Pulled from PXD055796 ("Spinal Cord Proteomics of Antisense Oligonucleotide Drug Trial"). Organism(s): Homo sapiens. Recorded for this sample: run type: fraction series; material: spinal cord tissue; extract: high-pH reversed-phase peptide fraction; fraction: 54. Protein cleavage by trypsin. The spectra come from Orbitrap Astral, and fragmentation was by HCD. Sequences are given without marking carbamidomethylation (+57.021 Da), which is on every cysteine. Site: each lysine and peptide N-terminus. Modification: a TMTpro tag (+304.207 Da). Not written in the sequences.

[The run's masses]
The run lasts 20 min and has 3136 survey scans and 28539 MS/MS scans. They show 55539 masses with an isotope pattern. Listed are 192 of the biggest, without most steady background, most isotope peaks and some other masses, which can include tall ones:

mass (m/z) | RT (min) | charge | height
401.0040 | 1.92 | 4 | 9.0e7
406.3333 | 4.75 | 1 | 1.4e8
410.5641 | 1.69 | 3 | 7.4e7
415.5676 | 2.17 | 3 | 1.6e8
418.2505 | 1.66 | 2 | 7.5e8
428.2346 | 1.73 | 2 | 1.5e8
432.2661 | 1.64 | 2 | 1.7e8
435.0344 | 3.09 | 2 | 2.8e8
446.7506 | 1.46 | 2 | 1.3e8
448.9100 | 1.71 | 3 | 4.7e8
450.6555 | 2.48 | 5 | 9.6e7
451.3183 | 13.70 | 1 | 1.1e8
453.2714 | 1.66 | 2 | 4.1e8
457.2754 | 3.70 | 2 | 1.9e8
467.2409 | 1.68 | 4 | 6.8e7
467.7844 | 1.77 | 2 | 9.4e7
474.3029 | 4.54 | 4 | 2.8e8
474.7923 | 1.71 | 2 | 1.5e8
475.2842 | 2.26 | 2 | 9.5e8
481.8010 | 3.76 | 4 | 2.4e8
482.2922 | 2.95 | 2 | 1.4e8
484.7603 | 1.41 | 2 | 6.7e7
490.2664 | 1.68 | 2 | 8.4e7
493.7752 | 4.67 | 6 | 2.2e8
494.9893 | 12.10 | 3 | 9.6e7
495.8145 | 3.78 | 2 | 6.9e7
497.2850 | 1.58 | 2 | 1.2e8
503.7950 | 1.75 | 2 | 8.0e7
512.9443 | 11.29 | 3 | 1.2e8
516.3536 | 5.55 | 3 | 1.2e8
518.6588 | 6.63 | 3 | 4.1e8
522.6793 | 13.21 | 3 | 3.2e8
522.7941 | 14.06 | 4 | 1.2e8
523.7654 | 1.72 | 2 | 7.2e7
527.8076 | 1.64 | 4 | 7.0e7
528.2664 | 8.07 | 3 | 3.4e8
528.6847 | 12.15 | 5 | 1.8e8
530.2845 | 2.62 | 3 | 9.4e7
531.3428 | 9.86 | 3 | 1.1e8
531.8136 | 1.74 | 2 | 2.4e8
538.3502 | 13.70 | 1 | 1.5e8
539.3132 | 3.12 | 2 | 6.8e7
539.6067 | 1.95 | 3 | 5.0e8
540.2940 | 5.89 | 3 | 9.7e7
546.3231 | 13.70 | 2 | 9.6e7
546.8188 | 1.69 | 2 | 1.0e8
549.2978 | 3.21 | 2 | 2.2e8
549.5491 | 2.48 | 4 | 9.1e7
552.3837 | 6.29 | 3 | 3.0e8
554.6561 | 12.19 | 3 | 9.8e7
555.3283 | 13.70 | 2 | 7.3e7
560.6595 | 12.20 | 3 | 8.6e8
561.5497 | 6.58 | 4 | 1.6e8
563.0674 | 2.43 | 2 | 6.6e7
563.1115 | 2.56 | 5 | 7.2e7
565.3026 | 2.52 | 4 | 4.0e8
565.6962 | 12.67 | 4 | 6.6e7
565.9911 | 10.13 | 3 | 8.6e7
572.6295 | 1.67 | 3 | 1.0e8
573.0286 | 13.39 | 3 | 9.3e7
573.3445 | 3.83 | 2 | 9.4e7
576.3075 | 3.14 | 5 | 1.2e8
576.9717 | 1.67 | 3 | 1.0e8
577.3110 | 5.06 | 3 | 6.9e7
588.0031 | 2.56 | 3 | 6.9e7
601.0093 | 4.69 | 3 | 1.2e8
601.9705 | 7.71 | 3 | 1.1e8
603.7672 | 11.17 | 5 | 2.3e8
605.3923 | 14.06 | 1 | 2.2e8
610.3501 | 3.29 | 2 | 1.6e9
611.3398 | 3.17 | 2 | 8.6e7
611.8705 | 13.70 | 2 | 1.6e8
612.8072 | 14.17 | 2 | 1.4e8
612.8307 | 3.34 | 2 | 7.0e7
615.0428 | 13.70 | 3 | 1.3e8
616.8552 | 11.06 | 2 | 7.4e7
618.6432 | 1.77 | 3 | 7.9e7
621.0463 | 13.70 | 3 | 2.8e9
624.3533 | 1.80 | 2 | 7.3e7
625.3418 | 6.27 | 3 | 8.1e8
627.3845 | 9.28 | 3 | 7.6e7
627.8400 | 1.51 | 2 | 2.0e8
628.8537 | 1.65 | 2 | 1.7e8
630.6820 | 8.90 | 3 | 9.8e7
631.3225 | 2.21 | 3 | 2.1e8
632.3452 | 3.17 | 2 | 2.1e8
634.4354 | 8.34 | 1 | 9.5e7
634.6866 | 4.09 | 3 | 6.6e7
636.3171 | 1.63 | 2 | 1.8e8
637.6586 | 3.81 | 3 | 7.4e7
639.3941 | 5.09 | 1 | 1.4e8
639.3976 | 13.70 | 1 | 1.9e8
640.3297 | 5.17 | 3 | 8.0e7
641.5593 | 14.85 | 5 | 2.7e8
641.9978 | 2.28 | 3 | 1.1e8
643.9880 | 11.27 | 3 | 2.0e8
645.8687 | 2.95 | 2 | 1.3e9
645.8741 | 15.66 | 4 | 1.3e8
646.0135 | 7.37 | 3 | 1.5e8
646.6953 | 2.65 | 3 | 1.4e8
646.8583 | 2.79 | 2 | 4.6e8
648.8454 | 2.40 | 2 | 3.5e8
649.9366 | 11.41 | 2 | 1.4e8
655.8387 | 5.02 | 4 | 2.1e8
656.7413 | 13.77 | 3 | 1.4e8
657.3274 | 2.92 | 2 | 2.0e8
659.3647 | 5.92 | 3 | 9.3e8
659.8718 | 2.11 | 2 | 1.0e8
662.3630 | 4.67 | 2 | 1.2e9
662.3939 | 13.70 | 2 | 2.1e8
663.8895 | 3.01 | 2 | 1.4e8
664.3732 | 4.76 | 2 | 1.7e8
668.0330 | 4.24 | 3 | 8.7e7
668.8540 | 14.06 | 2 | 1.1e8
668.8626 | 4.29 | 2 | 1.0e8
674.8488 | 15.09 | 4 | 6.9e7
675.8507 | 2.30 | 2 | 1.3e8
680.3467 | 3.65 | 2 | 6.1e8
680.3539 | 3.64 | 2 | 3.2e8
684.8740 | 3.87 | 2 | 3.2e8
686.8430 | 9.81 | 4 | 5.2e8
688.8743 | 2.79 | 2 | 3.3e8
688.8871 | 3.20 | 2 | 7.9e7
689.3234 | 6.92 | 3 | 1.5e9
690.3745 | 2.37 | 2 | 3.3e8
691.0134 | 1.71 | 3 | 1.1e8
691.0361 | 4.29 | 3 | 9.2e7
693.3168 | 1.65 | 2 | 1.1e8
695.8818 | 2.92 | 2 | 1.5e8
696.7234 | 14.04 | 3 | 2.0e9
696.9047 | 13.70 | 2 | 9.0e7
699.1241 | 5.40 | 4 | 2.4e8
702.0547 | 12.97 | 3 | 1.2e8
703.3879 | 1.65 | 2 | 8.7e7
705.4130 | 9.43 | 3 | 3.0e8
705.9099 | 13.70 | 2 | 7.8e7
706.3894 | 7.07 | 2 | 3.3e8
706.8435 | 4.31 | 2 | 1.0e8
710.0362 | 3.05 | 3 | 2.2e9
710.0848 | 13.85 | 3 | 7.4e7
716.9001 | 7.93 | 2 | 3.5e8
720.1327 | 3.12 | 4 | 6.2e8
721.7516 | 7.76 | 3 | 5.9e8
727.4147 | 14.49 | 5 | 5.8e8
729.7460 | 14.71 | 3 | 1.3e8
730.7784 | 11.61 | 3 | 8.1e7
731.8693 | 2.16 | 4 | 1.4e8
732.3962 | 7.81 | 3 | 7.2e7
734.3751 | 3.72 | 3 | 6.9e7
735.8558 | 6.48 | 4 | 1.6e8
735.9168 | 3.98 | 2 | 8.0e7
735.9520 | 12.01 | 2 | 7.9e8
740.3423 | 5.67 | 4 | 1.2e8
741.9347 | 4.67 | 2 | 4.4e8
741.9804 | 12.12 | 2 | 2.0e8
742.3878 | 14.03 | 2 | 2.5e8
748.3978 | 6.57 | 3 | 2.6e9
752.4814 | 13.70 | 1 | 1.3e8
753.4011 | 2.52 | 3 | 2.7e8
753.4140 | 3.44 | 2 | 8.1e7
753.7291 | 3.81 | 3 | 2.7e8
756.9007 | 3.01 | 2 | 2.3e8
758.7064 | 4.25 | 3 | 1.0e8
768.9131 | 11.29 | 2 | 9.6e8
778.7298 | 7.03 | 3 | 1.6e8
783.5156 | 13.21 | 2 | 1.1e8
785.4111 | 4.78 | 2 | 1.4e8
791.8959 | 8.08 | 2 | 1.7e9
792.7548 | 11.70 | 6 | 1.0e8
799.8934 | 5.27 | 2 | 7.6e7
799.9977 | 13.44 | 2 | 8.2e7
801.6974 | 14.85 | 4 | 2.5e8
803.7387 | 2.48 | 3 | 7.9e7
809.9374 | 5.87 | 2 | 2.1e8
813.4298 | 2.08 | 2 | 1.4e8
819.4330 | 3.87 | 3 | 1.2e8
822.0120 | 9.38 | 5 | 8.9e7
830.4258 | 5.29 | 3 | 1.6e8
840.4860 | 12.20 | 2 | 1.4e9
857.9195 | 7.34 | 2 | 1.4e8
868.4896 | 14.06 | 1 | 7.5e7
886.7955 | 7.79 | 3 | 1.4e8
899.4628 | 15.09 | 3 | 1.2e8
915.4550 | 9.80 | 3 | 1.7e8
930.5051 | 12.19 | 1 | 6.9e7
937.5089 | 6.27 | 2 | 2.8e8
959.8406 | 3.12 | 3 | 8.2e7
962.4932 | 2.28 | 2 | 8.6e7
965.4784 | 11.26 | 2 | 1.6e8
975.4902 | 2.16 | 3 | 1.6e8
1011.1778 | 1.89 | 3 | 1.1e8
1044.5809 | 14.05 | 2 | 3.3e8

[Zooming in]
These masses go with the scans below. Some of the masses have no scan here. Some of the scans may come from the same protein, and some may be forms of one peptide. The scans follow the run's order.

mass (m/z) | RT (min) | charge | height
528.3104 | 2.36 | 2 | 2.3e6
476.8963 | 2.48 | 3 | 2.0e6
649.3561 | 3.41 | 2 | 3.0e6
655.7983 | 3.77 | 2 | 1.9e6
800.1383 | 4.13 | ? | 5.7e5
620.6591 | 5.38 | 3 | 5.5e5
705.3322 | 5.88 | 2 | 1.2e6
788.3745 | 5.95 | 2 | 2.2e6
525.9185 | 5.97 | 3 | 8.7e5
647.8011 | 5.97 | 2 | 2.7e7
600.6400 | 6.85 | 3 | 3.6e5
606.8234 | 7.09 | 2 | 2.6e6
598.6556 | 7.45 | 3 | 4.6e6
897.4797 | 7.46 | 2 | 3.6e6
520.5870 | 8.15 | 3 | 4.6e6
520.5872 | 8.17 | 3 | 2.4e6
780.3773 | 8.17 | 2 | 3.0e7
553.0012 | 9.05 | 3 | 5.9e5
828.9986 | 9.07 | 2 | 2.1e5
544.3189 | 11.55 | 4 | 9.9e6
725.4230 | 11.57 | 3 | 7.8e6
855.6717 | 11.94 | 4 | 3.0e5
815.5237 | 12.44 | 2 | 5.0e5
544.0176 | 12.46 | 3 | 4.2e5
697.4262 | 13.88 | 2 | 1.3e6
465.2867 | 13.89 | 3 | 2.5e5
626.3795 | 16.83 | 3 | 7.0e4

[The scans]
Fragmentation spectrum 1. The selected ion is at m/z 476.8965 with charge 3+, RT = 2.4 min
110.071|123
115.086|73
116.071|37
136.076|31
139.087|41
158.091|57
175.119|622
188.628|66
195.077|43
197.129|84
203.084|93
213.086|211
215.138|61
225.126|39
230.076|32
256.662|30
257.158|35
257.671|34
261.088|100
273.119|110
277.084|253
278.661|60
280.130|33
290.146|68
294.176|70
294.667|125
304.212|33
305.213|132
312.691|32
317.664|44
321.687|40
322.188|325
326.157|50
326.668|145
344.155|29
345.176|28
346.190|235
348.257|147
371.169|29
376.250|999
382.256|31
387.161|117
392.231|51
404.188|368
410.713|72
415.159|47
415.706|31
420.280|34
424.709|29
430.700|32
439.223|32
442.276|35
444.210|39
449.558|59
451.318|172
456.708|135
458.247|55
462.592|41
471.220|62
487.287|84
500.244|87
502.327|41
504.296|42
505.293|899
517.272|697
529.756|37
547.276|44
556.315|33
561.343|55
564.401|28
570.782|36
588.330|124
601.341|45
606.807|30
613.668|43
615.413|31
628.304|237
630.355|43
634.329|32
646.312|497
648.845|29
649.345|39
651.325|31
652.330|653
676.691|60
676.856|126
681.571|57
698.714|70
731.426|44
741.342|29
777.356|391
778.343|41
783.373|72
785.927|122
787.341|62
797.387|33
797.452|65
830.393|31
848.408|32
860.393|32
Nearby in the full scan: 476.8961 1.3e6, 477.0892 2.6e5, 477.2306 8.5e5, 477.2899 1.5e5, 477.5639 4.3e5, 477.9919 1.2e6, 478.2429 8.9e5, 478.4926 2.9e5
Peak labels:
- y1 +R, 175.119
- y2 +D, 290.146
- y3 +N, 404.188
- y4 +L, 517.272
- y5 +E, 646.312
- y6 +M, 777.356
- b1 +A, 376.250
- b2 +E, 505.293
- b3 +M[Oxidation], 652.330
- b4 +M, 783.373
- y1-NH3, 158.091
- y2-NH3, 273.119
- y3-NH3, 387.161
- y4-NH3, 500.244
- y5-H2O, 628.304
- y7-CH4SO, 860.393
- b2-H2O, 487.287
- b3-CH4SO, 588.330
- b5-CH4SO, 848.408
- a1, 348.257
- precursor-NH3(3+), 471.220
- internal-ND, 230.076
- internal-ME, 261.088
- internal-EM[Oxidation], 277.084
- cleaved tag, 305.213
Rank 1: AEM[Oxidation]MELNDR, probability 99%

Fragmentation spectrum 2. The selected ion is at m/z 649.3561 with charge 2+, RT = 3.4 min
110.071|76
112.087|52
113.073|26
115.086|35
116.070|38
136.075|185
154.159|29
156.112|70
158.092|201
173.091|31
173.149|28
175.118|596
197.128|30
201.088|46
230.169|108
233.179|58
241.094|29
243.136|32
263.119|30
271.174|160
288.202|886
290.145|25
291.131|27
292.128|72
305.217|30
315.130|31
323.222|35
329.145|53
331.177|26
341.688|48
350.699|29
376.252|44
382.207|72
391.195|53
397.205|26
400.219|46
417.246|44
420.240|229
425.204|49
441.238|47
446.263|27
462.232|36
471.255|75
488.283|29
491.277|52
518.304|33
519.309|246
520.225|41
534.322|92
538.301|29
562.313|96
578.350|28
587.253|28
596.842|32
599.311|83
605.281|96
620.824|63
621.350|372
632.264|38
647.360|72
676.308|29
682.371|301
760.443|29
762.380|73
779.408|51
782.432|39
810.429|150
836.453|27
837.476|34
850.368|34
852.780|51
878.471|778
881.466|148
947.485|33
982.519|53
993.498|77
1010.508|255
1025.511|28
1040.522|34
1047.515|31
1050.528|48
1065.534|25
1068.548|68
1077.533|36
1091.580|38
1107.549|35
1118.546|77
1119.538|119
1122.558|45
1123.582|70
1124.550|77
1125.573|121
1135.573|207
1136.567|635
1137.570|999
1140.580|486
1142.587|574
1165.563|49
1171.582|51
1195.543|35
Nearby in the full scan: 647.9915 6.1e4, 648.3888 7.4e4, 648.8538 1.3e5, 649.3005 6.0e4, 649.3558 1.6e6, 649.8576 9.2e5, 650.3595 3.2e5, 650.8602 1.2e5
Peak labels:
- y1 +R, 175.118
- y2 +L, 288.202
- y3 +E, 417.246
- y4 +A, 488.283
- y6 +YQ, 779.408
- y7 +V, 878.471
- b1 +D, 420.240
- b2 +V, 519.309
- b3 +Y, 682.371
- b4 +Q, 810.429
- b5 +A, 881.466
- b6 +E, 1010.508
- b7 +L, 1123.582
- y1-NH3, 158.092
- y2-NH3, 271.174
- y3-NH3, 400.219
- y4-NH3, 471.255
- y5-NH3, 599.311
- y6-NH3, 762.380
- a4, 782.432
- a6, 982.519
- internal-AE-CO, 173.091
- internal-AE, 201.088
- internal-YQ, 292.128
- internal-QAE, 329.145
- internal-VYQ, 391.195
- internal-VYQA, 462.232
- R-NH3 immonium, 112.087
- Y immonium, 136.075
Rank 1: DVYQAELR, probability 99%

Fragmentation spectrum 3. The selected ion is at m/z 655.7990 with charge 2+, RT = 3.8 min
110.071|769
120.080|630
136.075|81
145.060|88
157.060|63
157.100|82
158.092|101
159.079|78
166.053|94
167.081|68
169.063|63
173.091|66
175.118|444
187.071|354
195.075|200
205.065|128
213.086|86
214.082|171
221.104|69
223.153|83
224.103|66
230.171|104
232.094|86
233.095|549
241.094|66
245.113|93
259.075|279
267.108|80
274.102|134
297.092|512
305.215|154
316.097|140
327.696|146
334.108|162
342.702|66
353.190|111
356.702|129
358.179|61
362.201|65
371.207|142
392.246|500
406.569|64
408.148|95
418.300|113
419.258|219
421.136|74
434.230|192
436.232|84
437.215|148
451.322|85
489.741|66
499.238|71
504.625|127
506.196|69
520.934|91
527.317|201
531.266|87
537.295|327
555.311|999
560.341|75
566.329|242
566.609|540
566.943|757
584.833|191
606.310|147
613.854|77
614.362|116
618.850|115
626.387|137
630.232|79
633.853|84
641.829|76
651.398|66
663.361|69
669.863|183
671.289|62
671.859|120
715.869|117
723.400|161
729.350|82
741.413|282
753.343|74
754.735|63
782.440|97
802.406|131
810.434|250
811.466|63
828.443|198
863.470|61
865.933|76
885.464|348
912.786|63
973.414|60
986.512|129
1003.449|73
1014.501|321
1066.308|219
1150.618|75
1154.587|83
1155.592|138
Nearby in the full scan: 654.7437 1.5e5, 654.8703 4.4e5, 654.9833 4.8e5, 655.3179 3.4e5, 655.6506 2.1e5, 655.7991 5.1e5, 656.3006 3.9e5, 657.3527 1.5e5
Peak labels:
- y2 +M[Oxidation]M, 297.092
- b1 +S, 392.246
- b2 +Y, 555.311
- b4 +VS, 741.413
- b5 +S, 828.443
- b6 +G, 885.464
- b7 +E, 1014.501
- y2-CH4SO, 233.095
- b2-H2O, 537.295
- b4-H2O, 723.400
- b5-H2O, 810.434
- a2, 527.317
- a3, 626.387
- a7, 986.512
- internal-SSG-H2O, 214.082
- internal-SSG, 232.094
- internal-SGE, 274.102
- internal-GEM[Oxidation]-H2O, 316.097
- internal-GEM[Oxidation], 334.108
- internal-SGEM[Oxidation], 421.136
- Y immonium, 136.075
- cleaved tag, 305.215
Rank 1: SYVSSGEM[Oxidation]M, probability 50%; else SYVSSGEMM[Oxidation], probability 45%
The peaks do not settle the modification site.

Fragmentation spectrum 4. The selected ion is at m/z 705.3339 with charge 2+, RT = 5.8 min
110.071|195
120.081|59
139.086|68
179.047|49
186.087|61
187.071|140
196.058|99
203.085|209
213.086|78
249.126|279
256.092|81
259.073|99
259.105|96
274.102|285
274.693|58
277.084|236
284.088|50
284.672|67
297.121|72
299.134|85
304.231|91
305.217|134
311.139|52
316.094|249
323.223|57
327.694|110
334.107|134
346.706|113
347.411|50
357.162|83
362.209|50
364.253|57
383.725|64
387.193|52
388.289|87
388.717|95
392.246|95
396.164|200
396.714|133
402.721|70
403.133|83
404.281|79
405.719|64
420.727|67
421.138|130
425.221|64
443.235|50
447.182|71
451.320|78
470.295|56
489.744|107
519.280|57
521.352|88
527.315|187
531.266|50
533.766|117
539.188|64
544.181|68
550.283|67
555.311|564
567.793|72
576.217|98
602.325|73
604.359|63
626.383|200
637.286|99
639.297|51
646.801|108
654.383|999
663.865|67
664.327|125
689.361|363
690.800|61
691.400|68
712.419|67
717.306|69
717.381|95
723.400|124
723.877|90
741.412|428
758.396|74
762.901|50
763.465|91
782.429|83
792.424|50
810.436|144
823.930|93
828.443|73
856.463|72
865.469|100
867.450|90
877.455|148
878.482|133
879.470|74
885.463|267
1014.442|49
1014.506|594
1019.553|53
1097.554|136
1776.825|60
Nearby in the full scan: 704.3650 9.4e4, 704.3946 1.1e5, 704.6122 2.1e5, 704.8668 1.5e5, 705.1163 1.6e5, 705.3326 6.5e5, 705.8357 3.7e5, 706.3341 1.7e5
Peak labels:
- y2 +MV, 249.126
- y3 +M[Oxidation], 396.164
- b1 +S, 392.246
- b2 +Y, 555.311
- b3 +V, 654.383
- b4 +S, 741.412
- b5 +S, 828.443
- b6 +G, 885.463
- b7 +E, 1014.506
- b4-H2O, 723.400
- b5-H2O, 810.436
- b6-H2O, 867.450
- a1, 364.253
- a2, 527.315
- a3, 626.383
- internal-SGE-H2O, 256.092
- internal-SGE, 274.102
- internal-GEM[Oxidation], 334.107
- internal-SGEM[Oxidation], 421.138
- cleaved tag, 305.217
Rank 1: SYVSSGEM[Oxidation]MV, probability 90%; else SYVSSGEMM[Oxidation]V, probability 5%
The peaks do not settle the modification site.

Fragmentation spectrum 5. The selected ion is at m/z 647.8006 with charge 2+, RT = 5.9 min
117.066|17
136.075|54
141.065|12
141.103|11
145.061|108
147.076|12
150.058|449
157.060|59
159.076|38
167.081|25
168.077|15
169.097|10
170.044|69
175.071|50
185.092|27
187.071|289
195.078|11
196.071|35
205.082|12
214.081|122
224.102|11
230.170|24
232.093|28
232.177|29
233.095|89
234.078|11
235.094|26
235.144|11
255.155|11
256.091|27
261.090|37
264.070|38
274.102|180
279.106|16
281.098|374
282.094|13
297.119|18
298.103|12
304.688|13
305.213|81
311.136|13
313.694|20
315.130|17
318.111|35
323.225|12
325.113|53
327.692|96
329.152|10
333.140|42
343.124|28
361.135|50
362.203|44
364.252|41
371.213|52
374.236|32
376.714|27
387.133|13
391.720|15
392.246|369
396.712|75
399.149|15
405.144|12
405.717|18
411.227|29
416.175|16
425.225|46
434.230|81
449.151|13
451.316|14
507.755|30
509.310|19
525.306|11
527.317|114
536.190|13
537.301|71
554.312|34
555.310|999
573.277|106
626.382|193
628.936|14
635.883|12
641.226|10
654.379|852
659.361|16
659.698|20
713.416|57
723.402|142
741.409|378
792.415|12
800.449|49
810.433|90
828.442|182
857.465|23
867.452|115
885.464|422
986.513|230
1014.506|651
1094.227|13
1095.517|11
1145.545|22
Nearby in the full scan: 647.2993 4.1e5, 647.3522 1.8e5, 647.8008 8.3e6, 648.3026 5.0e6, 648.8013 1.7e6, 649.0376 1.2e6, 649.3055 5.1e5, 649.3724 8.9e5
Relative to scan 4, the neutral mass is about 115.07 Da lighter. The peaks in common include that scan's b1, b2, b3, b4, b5, b6 and b7. Moved by the same mass: scan 4's y3 to 281.098 (y2 here).
Peak labels:
- y1 +M, 150.058
- y2 +M, 281.098
- y6, 641.226
- b1 +S, 392.246
- b2 +Y, 555.310
- b3 +V, 654.379
- b4 +S, 741.409
- b5 +S, 828.442
- b6 +G, 885.464
- b7 +E, 1014.506
- b8 +M, 1145.545
- y4-H2O, 449.151
- y5-H2O, 536.190
- b2-H2O, 537.301
- b4-H2O, 723.402
- b5-H2O, 810.433
- b6-H2O, 867.452
- a1, 364.252
- a2, 527.317
- a3, 626.382
- a4, 713.416
- a5, 800.449
- a6, 857.465
- a7, 986.513
- internal-SG-CO, 117.066
- internal-SG, 145.061
- internal-SS-CO, 147.076
- internal-SS-H2O, 157.060
- internal-GE-CO, 159.076
- internal-SS, 175.071
- internal-GE, 187.071
- internal-SSG-H2O, 214.081
- internal-SSG, 232.093
- internal-EM-CO, 233.095
- internal-SGE-H2O, 256.091
- internal-EM, 261.090
- internal-SGE, 274.102
- internal-GEM, 318.111
- internal-SSGE, 361.135
- internal-SGEM, 405.144
- Y immonium, 136.075
- cleaved tag, 305.213
Rank 1: SYVSSGEMM, probability 99%

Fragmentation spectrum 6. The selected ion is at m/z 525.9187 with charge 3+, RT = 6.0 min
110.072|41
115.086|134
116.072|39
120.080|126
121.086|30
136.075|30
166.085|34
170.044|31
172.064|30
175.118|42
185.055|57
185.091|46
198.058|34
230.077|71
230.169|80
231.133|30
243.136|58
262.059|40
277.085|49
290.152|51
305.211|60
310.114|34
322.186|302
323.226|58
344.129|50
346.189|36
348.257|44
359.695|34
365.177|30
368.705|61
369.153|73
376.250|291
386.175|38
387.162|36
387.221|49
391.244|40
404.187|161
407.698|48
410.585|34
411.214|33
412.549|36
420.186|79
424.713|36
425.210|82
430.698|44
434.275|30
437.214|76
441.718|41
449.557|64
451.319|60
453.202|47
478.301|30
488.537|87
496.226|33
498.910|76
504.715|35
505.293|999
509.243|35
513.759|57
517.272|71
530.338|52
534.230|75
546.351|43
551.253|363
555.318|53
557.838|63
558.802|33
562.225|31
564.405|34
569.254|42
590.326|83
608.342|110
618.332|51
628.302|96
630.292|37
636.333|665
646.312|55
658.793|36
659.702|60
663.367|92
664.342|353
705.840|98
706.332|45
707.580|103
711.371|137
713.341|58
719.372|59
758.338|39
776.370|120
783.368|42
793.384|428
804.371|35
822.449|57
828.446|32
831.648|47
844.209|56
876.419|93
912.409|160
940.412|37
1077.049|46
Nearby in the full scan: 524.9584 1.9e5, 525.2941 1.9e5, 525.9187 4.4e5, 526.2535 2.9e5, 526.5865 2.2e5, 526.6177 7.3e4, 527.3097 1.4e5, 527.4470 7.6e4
Against scan 1, this peptide measures about 147.07 Da heavier. Recurring here: scan 1's b1, b2 and b4. Shifted by that mass: that scan's y1 to 322.186 (y2 here), y2 to 437.214 (y3 here), y3 to 551.253 (y4 here), y4 to 664.342 (y5 here), y5 to 793.384 (y6 here).
Peak labels:
- y1 +F, 166.085
- y2 +R, 322.186
- y3 +D, 437.214
- y4 +N, 551.253
- y5 +L, 664.342
- y6 +E, 793.384
- y7 +M[Oxidation], 940.412
- b1 +A, 376.250
- b2 +E, 505.293
- b3 +M, 636.333
- b4 +M[Oxidation], 783.368
- b5 +E, 912.409
- b9(2+), 705.840
- y3-NH3, 420.186
- y4-NH3, 534.230
- y7-CH4SO, 876.419
- b3-H2O, 618.332
- b4-CH4SO, 719.372
- a1, 348.257
- a3, 608.342
- internal-ND, 230.077
- internal-M[Oxidation]E, 277.085
- internal-NDR, 386.175
- F immonium, 120.080
- cleaved tag, 305.211
Rank 1: AEMM[Oxidation]ELNDRF, probability 99%

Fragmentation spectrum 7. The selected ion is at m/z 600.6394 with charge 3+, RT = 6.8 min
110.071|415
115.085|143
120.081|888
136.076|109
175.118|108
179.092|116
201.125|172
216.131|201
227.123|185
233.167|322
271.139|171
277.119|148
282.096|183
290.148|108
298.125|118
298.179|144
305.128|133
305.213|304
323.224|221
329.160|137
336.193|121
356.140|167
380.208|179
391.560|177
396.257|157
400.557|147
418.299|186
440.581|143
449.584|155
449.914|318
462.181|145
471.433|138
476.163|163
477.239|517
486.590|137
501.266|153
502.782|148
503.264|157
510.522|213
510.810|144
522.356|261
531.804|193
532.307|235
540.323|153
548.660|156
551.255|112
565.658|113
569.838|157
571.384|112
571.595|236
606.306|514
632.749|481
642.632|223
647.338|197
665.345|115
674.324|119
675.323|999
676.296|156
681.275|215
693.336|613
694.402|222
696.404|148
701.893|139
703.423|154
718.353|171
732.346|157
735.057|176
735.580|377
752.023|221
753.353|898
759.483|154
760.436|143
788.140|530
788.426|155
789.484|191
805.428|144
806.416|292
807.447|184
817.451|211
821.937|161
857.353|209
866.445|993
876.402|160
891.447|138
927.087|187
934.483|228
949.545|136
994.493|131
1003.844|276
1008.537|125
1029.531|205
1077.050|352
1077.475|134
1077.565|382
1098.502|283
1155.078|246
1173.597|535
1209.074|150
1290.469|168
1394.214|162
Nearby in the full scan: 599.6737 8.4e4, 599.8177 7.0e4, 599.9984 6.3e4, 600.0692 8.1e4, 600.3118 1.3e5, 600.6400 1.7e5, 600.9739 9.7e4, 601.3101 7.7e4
Peak labels:
- y1 +R, 175.118
- y4 +QSS, 477.239
- y6 +FE, 753.353
- y7 +L, 866.445
- y8 +Q, 994.493
- b3 +DGE, 606.306
- b4 +S, 693.336
- b5 +L, 806.416
- b6 +Q, 934.483
- b4-H2O, 675.323
- a4, 665.345
- F immonium, 120.081
- cleaved tag, 305.213
Rank 1: DGESLQLFEQSSR, probability 99%

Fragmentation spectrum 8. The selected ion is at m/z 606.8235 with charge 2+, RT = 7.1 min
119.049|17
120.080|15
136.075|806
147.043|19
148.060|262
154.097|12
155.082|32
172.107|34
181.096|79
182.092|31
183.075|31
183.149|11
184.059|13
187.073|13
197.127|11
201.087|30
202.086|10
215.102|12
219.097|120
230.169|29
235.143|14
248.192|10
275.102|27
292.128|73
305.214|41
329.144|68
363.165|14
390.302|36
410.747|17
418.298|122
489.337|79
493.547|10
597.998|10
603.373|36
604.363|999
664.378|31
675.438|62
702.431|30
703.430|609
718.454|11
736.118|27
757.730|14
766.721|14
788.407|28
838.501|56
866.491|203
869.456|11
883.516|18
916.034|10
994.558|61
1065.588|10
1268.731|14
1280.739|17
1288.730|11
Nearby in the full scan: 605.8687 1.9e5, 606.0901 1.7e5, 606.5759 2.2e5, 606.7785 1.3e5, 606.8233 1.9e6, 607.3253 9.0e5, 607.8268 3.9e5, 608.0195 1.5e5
Peak labels:
- y1 +E, 148.060
- y2 +A, 219.097
- b1 +L, 418.298
- b2 +A, 489.337
- b3 +D, 604.363
- b4 +V, 703.430
- b5 +Y, 866.491
- b6 +Q, 994.558
- b7 +A, 1065.588
- y2-H2O, 201.087
- y3-H2O, 329.144
- a1, 390.302
- a4, 675.438
- a5, 838.501
- internal-DV, 215.102
- internal-YQ, 292.128
- internal-YQA, 363.165
- Y immonium, 136.075
- cleaved tag, 305.214
Rank 1: LADVYQAE, probability 99%

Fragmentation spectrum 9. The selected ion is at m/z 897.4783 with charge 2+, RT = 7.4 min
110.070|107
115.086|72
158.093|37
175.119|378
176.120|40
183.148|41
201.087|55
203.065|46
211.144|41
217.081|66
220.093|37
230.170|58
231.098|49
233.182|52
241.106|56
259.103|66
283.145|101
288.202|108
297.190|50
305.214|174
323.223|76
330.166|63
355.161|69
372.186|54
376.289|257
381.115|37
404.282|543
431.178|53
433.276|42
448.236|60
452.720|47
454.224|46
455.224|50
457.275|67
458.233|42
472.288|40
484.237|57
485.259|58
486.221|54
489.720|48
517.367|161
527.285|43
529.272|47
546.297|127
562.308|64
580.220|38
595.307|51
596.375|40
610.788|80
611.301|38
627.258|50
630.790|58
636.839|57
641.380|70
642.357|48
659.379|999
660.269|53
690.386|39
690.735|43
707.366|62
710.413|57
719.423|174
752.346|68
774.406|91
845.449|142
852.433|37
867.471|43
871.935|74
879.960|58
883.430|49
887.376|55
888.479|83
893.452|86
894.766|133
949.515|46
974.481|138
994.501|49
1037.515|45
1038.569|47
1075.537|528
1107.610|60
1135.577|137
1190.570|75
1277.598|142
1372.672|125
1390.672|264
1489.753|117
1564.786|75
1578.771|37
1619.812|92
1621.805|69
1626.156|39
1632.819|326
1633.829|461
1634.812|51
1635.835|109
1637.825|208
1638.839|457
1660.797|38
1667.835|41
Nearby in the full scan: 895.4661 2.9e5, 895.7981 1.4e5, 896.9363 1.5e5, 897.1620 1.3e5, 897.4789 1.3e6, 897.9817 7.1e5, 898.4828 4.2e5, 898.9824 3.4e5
Peak labels:
- y1 +R, 175.119
- y2 +L, 288.202
- y5 +GSN, 546.297
- y6 +I, 659.379
- y7 +D, 774.406
- y8 +A, 845.449
- y9 +E, 974.481
- y10 +T, 1075.537
- y11 +D, 1190.570
- y12 +S, 1277.598
- y13 +I, 1390.672
- b1 +V, 404.282
- b2 +I, 517.367
- b4 +SD, 719.423
- b6 +TE, 949.515
- b8 +AD, 1135.577
- y1-NH3, 158.093
- y5-NH3, 529.272
- y6-H2O, 641.380
- y6-NH3, 642.357
- y12-NH3(2+), 630.790
- y13-H2O, 1372.672
- b12-NH3, 1489.753
- a1, 376.289
- precursor-H2O(2+), 888.479
- internal-EA, 201.087
- internal-SD, 203.065
- internal-DT, 217.081
- internal-TE, 231.098
- internal-GSN, 259.103
- internal-IGSN, 372.186
- cleaved tag, 305.214
- y1 M+1, 176.120
Rank 1: VISDTEADIGSNLR, probability 99%

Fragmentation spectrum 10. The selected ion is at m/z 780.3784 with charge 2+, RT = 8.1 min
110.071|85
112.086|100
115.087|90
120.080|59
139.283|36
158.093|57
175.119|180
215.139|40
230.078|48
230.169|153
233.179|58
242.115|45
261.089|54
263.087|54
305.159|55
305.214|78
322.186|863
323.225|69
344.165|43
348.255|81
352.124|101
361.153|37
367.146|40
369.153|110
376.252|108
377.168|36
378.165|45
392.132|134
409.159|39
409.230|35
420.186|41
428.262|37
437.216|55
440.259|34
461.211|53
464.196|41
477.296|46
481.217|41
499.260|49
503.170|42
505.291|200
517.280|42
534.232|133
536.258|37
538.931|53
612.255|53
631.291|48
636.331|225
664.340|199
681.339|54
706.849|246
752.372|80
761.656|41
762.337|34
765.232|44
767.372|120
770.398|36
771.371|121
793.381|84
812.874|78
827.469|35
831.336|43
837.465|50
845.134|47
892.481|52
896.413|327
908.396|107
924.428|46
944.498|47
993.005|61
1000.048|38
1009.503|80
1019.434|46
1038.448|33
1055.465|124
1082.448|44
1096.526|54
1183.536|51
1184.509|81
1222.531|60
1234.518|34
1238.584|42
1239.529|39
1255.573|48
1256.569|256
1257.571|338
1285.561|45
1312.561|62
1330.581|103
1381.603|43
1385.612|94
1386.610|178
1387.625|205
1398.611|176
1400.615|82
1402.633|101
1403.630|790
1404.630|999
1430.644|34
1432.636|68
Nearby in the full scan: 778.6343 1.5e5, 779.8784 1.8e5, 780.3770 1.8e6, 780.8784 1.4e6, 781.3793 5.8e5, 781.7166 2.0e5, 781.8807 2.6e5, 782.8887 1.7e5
Compared with scan 6, the neutral mass is about 15.99 Da lighter. The peaks in common include that scan's b1, b2, b3, y2, y3, y5 and y6. Moved by the same mass: that scan's b4 to 767.372, b5 to 896.413, y7 to 924.428.
Peak labels:
- y2 +RF, 322.186
- y3 +D, 437.216
- y5 +LN, 664.340
- y6 +E, 793.381
- y7 +M, 924.428
- y8 +M, 1055.465
- y9 +E, 1184.509
- b1 +A, 376.252
- b2 +E, 505.291
- b3 +M, 636.331
- b4 +M, 767.372
- b5 +E, 896.413
- b6 +L, 1009.503
- b8 +ND, 1238.584
- y2-NH3, 305.159
- y3-NH3, 420.186
- y4-NH3, 534.232
- y8-NH3, 1038.448
- a1, 348.255
- a2, 477.296
- precursor-H2O(2+), 771.371
- internal-EMM, 392.132
- internal-LNDR, 499.260
- R-NH3 immonium, 112.086
- F immonium, 120.080
- cleaved tag, 305.214
Rank 1: AEMMELNDRF, probability 99%

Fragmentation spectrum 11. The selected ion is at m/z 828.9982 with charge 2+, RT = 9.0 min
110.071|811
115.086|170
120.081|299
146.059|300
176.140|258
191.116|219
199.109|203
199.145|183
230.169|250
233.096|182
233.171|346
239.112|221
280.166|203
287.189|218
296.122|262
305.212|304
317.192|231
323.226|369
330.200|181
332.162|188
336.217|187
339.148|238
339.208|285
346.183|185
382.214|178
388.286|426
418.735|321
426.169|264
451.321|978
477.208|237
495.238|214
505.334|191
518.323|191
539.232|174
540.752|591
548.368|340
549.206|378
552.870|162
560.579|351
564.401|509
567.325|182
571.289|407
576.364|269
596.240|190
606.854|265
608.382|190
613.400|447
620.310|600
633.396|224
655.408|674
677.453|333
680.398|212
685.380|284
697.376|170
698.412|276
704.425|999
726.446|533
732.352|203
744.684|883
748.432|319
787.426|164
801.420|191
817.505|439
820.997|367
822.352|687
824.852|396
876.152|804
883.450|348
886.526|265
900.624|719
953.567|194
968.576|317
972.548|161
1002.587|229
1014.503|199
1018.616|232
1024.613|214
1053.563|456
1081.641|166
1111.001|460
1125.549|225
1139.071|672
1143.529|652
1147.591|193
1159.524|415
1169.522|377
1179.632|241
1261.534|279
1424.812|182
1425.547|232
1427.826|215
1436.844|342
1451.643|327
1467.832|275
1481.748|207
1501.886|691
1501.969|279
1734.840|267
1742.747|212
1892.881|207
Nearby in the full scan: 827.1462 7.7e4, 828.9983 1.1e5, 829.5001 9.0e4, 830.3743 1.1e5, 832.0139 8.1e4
Peak labels:
- y1 +K, 451.321
- y3 +GF, 655.408
- y4 +A, 726.446
- y6 +LN, 953.567
- y7 +A, 1024.613
- y8 +G, 1081.641
- b2 +SL, 505.334
- b3 +A, 576.364
- b4 +G, 633.396
- b5 +A, 704.425
- b6 +L, 817.505
- b8 +NA, 1002.587
- a3, 548.368
- F immonium, 120.081
- cleaved tag, 305.212
Rank 1: SLAGALNAGFK, probability 99%

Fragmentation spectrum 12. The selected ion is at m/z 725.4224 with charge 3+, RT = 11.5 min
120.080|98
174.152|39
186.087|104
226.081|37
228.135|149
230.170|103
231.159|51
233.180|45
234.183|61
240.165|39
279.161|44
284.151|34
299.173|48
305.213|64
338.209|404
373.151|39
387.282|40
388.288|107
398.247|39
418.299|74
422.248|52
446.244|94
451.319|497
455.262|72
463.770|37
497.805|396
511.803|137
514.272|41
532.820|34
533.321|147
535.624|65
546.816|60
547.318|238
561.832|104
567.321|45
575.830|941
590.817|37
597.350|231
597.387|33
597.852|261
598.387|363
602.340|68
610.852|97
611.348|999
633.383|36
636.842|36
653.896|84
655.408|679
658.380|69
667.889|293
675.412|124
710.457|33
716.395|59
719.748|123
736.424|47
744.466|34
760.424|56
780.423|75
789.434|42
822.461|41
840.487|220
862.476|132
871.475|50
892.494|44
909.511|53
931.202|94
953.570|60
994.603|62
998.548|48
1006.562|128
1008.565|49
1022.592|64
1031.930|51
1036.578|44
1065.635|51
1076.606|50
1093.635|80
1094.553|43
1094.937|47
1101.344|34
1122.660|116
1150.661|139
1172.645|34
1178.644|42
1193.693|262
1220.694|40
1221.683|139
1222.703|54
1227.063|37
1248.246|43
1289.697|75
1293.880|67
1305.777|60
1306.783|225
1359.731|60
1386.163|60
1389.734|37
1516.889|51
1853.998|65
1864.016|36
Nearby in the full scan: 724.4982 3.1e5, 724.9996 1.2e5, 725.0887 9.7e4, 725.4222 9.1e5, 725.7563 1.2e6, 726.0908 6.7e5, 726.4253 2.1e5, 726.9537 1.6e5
Against scan 11, the neutral mass is about 517.26 Da heavier. Shared peaks include that scan's y1, y3 and y6. Shifted by that mass: that scan's b2 to 1022.592 (b6 here), b3 to 1093.635 (b7 here), b4 to 1150.661 (b8 here), b5 to 1221.683 (b9 here).
Peak labels:
- y1 +K, 451.319
- y2 +F, 598.387
- y3 +G, 655.408
- y5 +NA, 840.487
- y6 +L, 953.570
- y10(2+), 633.383
- b1(2+) +R, 231.159
- b3 +VD, 675.412
- b3(2+), 338.209
- b5 +FS, 909.511
- b5(2+), 455.262
- b6 +L, 1022.592
- b6(2+), 511.803
- b7 +A, 1093.635
- b7(2+), 547.318
- b8 +G, 1150.661
- b8(2+), 575.830
- b9 +A, 1221.683
- b9(2+), 611.348
- b10(2+) +L, 667.889
- b12(2+) +NA, 760.424
- b14(2+) +GF, 862.476
- b3-NH3, 658.380
- b5-NH3, 892.494
- b7-NH3, 1076.606
- b8-NH3(2+), 567.321
- b9-H2O(2+), 602.340
- b11-NH3(2+), 716.395
- b13-NH3(2+), 780.423
- a6, 994.603
- a7, 1065.635
- a8, 1122.660
- a9, 1193.693
- precursor-NH3(3+), 719.748
- internal-NA, 186.087
- internal-LN, 228.135
- internal-ALN, 299.173
- F immonium, 120.080
- cleaved tag, 305.213
Rank 1: RVDFSLAGALNAGFK, probability 99%

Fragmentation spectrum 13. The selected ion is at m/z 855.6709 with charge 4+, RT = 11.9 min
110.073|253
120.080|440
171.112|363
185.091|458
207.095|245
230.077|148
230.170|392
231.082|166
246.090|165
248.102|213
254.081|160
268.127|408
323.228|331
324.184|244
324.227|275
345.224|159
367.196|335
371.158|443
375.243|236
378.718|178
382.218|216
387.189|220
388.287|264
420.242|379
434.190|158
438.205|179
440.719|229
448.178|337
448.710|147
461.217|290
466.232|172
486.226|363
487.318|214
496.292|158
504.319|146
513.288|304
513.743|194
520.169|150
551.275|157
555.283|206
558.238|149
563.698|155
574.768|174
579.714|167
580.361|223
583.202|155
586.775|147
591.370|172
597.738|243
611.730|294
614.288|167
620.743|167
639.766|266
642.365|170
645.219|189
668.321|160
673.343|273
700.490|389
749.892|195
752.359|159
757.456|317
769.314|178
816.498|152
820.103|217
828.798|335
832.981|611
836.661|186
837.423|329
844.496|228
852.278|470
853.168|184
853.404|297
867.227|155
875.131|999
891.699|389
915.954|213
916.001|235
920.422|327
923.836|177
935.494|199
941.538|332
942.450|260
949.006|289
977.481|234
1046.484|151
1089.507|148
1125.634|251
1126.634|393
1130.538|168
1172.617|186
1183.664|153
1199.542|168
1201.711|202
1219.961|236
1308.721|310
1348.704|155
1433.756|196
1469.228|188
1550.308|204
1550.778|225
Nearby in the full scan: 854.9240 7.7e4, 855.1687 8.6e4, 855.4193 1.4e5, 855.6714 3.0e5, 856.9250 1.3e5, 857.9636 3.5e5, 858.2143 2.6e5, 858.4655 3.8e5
Peak labels:
- y3 +GLR, 345.224
- y7, 757.456
- y8 +S, 844.496
- y9 +P, 941.538
- y11 +PS, 1125.634
- b1 +D, 420.242
- b6, 920.422
- b4-H2O, 673.343
- b8-H2O, 1130.538
- y11 M+1, 1126.634
Rank 1: DPSSNDIN[Deamidated]GGMEPTPSTVSTPSPSADLLGLR isolated at M+2, probability 60%

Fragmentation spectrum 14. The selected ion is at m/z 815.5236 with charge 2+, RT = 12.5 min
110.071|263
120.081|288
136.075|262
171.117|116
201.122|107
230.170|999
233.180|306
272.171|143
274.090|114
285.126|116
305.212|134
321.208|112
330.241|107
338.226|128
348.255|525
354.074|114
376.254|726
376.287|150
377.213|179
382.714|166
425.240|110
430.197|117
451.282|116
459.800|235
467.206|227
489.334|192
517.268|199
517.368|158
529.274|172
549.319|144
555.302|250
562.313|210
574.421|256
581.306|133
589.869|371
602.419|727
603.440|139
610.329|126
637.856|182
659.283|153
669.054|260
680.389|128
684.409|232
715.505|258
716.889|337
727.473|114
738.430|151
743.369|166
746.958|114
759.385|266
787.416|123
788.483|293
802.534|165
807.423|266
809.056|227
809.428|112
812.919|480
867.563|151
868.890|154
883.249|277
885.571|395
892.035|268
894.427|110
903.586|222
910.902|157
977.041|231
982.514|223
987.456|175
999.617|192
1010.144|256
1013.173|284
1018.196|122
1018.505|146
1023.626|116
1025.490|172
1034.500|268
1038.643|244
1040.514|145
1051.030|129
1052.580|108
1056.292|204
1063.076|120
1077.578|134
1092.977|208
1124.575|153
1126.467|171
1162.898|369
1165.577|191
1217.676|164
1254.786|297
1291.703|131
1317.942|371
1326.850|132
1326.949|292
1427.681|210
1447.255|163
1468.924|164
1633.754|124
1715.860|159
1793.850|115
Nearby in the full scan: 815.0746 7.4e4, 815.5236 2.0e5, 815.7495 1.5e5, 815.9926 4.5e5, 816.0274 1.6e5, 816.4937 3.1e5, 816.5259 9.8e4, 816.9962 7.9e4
Peak labels:
- y3 +YIK, 727.473
- y8, 1254.786
- b1 +A, 376.254
- b2 +L, 489.334
- b3 +L, 602.419
- b4 +L, 715.505
- b5 +S, 802.534
- b6 +T, 903.586
- b6-H2O, 885.571
- a1, 348.255
- a3, 574.421
- Y immonium, 136.075
- cleaved tag, 305.212
Rank 1: ALLLSTYIK, probability 98%

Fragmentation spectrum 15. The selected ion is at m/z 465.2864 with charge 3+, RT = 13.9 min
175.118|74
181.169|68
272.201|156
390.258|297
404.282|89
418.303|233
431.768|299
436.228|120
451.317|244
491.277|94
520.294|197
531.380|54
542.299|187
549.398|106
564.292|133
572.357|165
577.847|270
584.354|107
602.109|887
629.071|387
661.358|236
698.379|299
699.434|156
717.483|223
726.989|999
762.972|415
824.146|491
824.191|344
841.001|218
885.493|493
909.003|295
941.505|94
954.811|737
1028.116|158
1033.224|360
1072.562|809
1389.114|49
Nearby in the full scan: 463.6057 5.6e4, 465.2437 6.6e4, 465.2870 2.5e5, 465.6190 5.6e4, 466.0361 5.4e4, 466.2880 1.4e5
Peak labels:
- y1 +R, 175.118
- y3 +NF, 436.228
- y4 +Q, 564.292
- b1 +I, 418.303
- b2 +L, 531.380
- b4 +SV, 717.483
Rank 1: ILSVLQNFR, probability 90%

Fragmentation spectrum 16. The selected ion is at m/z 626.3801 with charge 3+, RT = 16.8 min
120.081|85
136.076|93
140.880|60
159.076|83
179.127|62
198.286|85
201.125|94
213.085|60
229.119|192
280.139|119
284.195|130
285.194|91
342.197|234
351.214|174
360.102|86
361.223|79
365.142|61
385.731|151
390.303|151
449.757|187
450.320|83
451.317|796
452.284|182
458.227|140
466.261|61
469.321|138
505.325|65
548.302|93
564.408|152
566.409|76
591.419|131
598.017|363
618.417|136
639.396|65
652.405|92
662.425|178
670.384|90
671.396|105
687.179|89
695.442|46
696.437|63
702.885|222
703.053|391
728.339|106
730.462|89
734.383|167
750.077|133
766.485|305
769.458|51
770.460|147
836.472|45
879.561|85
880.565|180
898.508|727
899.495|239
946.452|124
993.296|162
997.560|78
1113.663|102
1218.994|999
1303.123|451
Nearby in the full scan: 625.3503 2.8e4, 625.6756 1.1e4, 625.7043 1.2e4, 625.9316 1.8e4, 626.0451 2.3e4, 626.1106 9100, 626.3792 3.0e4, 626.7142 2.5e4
Peak labels:
- y1 +K, 451.317
- y2 +I, 564.408
- y3 +M, 695.442
- y4 +A, 766.485
- y5 +I, 879.561
- b1 +F, 452.284
- b3 +AF, 670.384
- b4 +V, 769.458
- b5 +E, 898.508
- b6 +V, 997.560
- internal-VIA, 284.195
- F immonium, 120.081
- b4 M+1, 770.460
- y5 M+1, 880.565
Rank 1: FAFVEVIAMIK isolated at M+1, probability 99%

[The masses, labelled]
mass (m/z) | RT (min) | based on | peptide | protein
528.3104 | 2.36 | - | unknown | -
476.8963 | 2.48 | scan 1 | AEM[Oxidation]MELNDR | GFAP
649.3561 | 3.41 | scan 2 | DVYQAELR | GFAP
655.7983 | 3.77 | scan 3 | SYVSSGEM[Oxidation]M (site uncertain) | GFAP
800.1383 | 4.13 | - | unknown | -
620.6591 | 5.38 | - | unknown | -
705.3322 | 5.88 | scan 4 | SYVSSGEM[Oxidation]MV (site uncertain) | GFAP
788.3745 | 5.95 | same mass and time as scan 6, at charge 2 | AEMM[Oxidation]ELNDRF | GFAP
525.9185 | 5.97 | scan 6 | AEMM[Oxidation]ELNDRF | GFAP
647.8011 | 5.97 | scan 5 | SYVSSGEMM | GFAP
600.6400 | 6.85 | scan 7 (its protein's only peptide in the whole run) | DGESLQLFEQSSR | FARS2 (rests on one peptide)
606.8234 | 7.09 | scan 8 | LADVYQAE | GFAP
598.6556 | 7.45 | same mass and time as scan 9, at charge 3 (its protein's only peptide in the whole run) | VISDTEADIGSNLR | CNTN2 (rests on one peptide)
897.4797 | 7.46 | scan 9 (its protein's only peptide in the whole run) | VISDTEADIGSNLR | CNTN2 (rests on one peptide)
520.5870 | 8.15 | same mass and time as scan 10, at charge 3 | AEMMELNDRF | GFAP
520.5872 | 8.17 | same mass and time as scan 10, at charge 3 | AEMMELNDRF | GFAP
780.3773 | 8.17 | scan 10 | AEMMELNDRF | GFAP
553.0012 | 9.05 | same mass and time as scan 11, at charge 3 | SLAGALNAGFK | GFAP
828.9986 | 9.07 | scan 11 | SLAGALNAGFK | GFAP
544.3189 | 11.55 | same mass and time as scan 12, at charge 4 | RVDFSLAGALNAGFK | GFAP
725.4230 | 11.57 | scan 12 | RVDFSLAGALNAGFK | GFAP
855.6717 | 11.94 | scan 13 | DPSSNDIN[Deamidated]GGMEPTPSTVSTPSPSADLLGLR isolated at M+2 (uncertain) | AP2A1, if the peptide is right
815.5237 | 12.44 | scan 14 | ALLLSTYIK | AP2A1 (or a close relative)
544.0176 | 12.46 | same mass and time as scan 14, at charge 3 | ALLLSTYIK | AP2A1 (or a close relative)
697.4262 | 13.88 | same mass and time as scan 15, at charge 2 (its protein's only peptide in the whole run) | ILSVLQNFR | KBTBD3 (rests on one peptide)
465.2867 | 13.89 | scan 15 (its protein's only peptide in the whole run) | ILSVLQNFR | KBTBD3 (rests on one peptide)
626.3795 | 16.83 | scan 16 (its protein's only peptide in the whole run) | FAFVEVIAMIK isolated at M+1 | CYFIP2 (rests on one peptide)

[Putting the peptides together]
- Scans 1, 2, 3, 4, 5, 6, 8, 10, 11 and 12: 8 peptides of Glial fibrillary acidic protein (GFAP, P14136). These scans cover residues 13-22, 49-63, 71-80 and 112-121 of its 432 residues.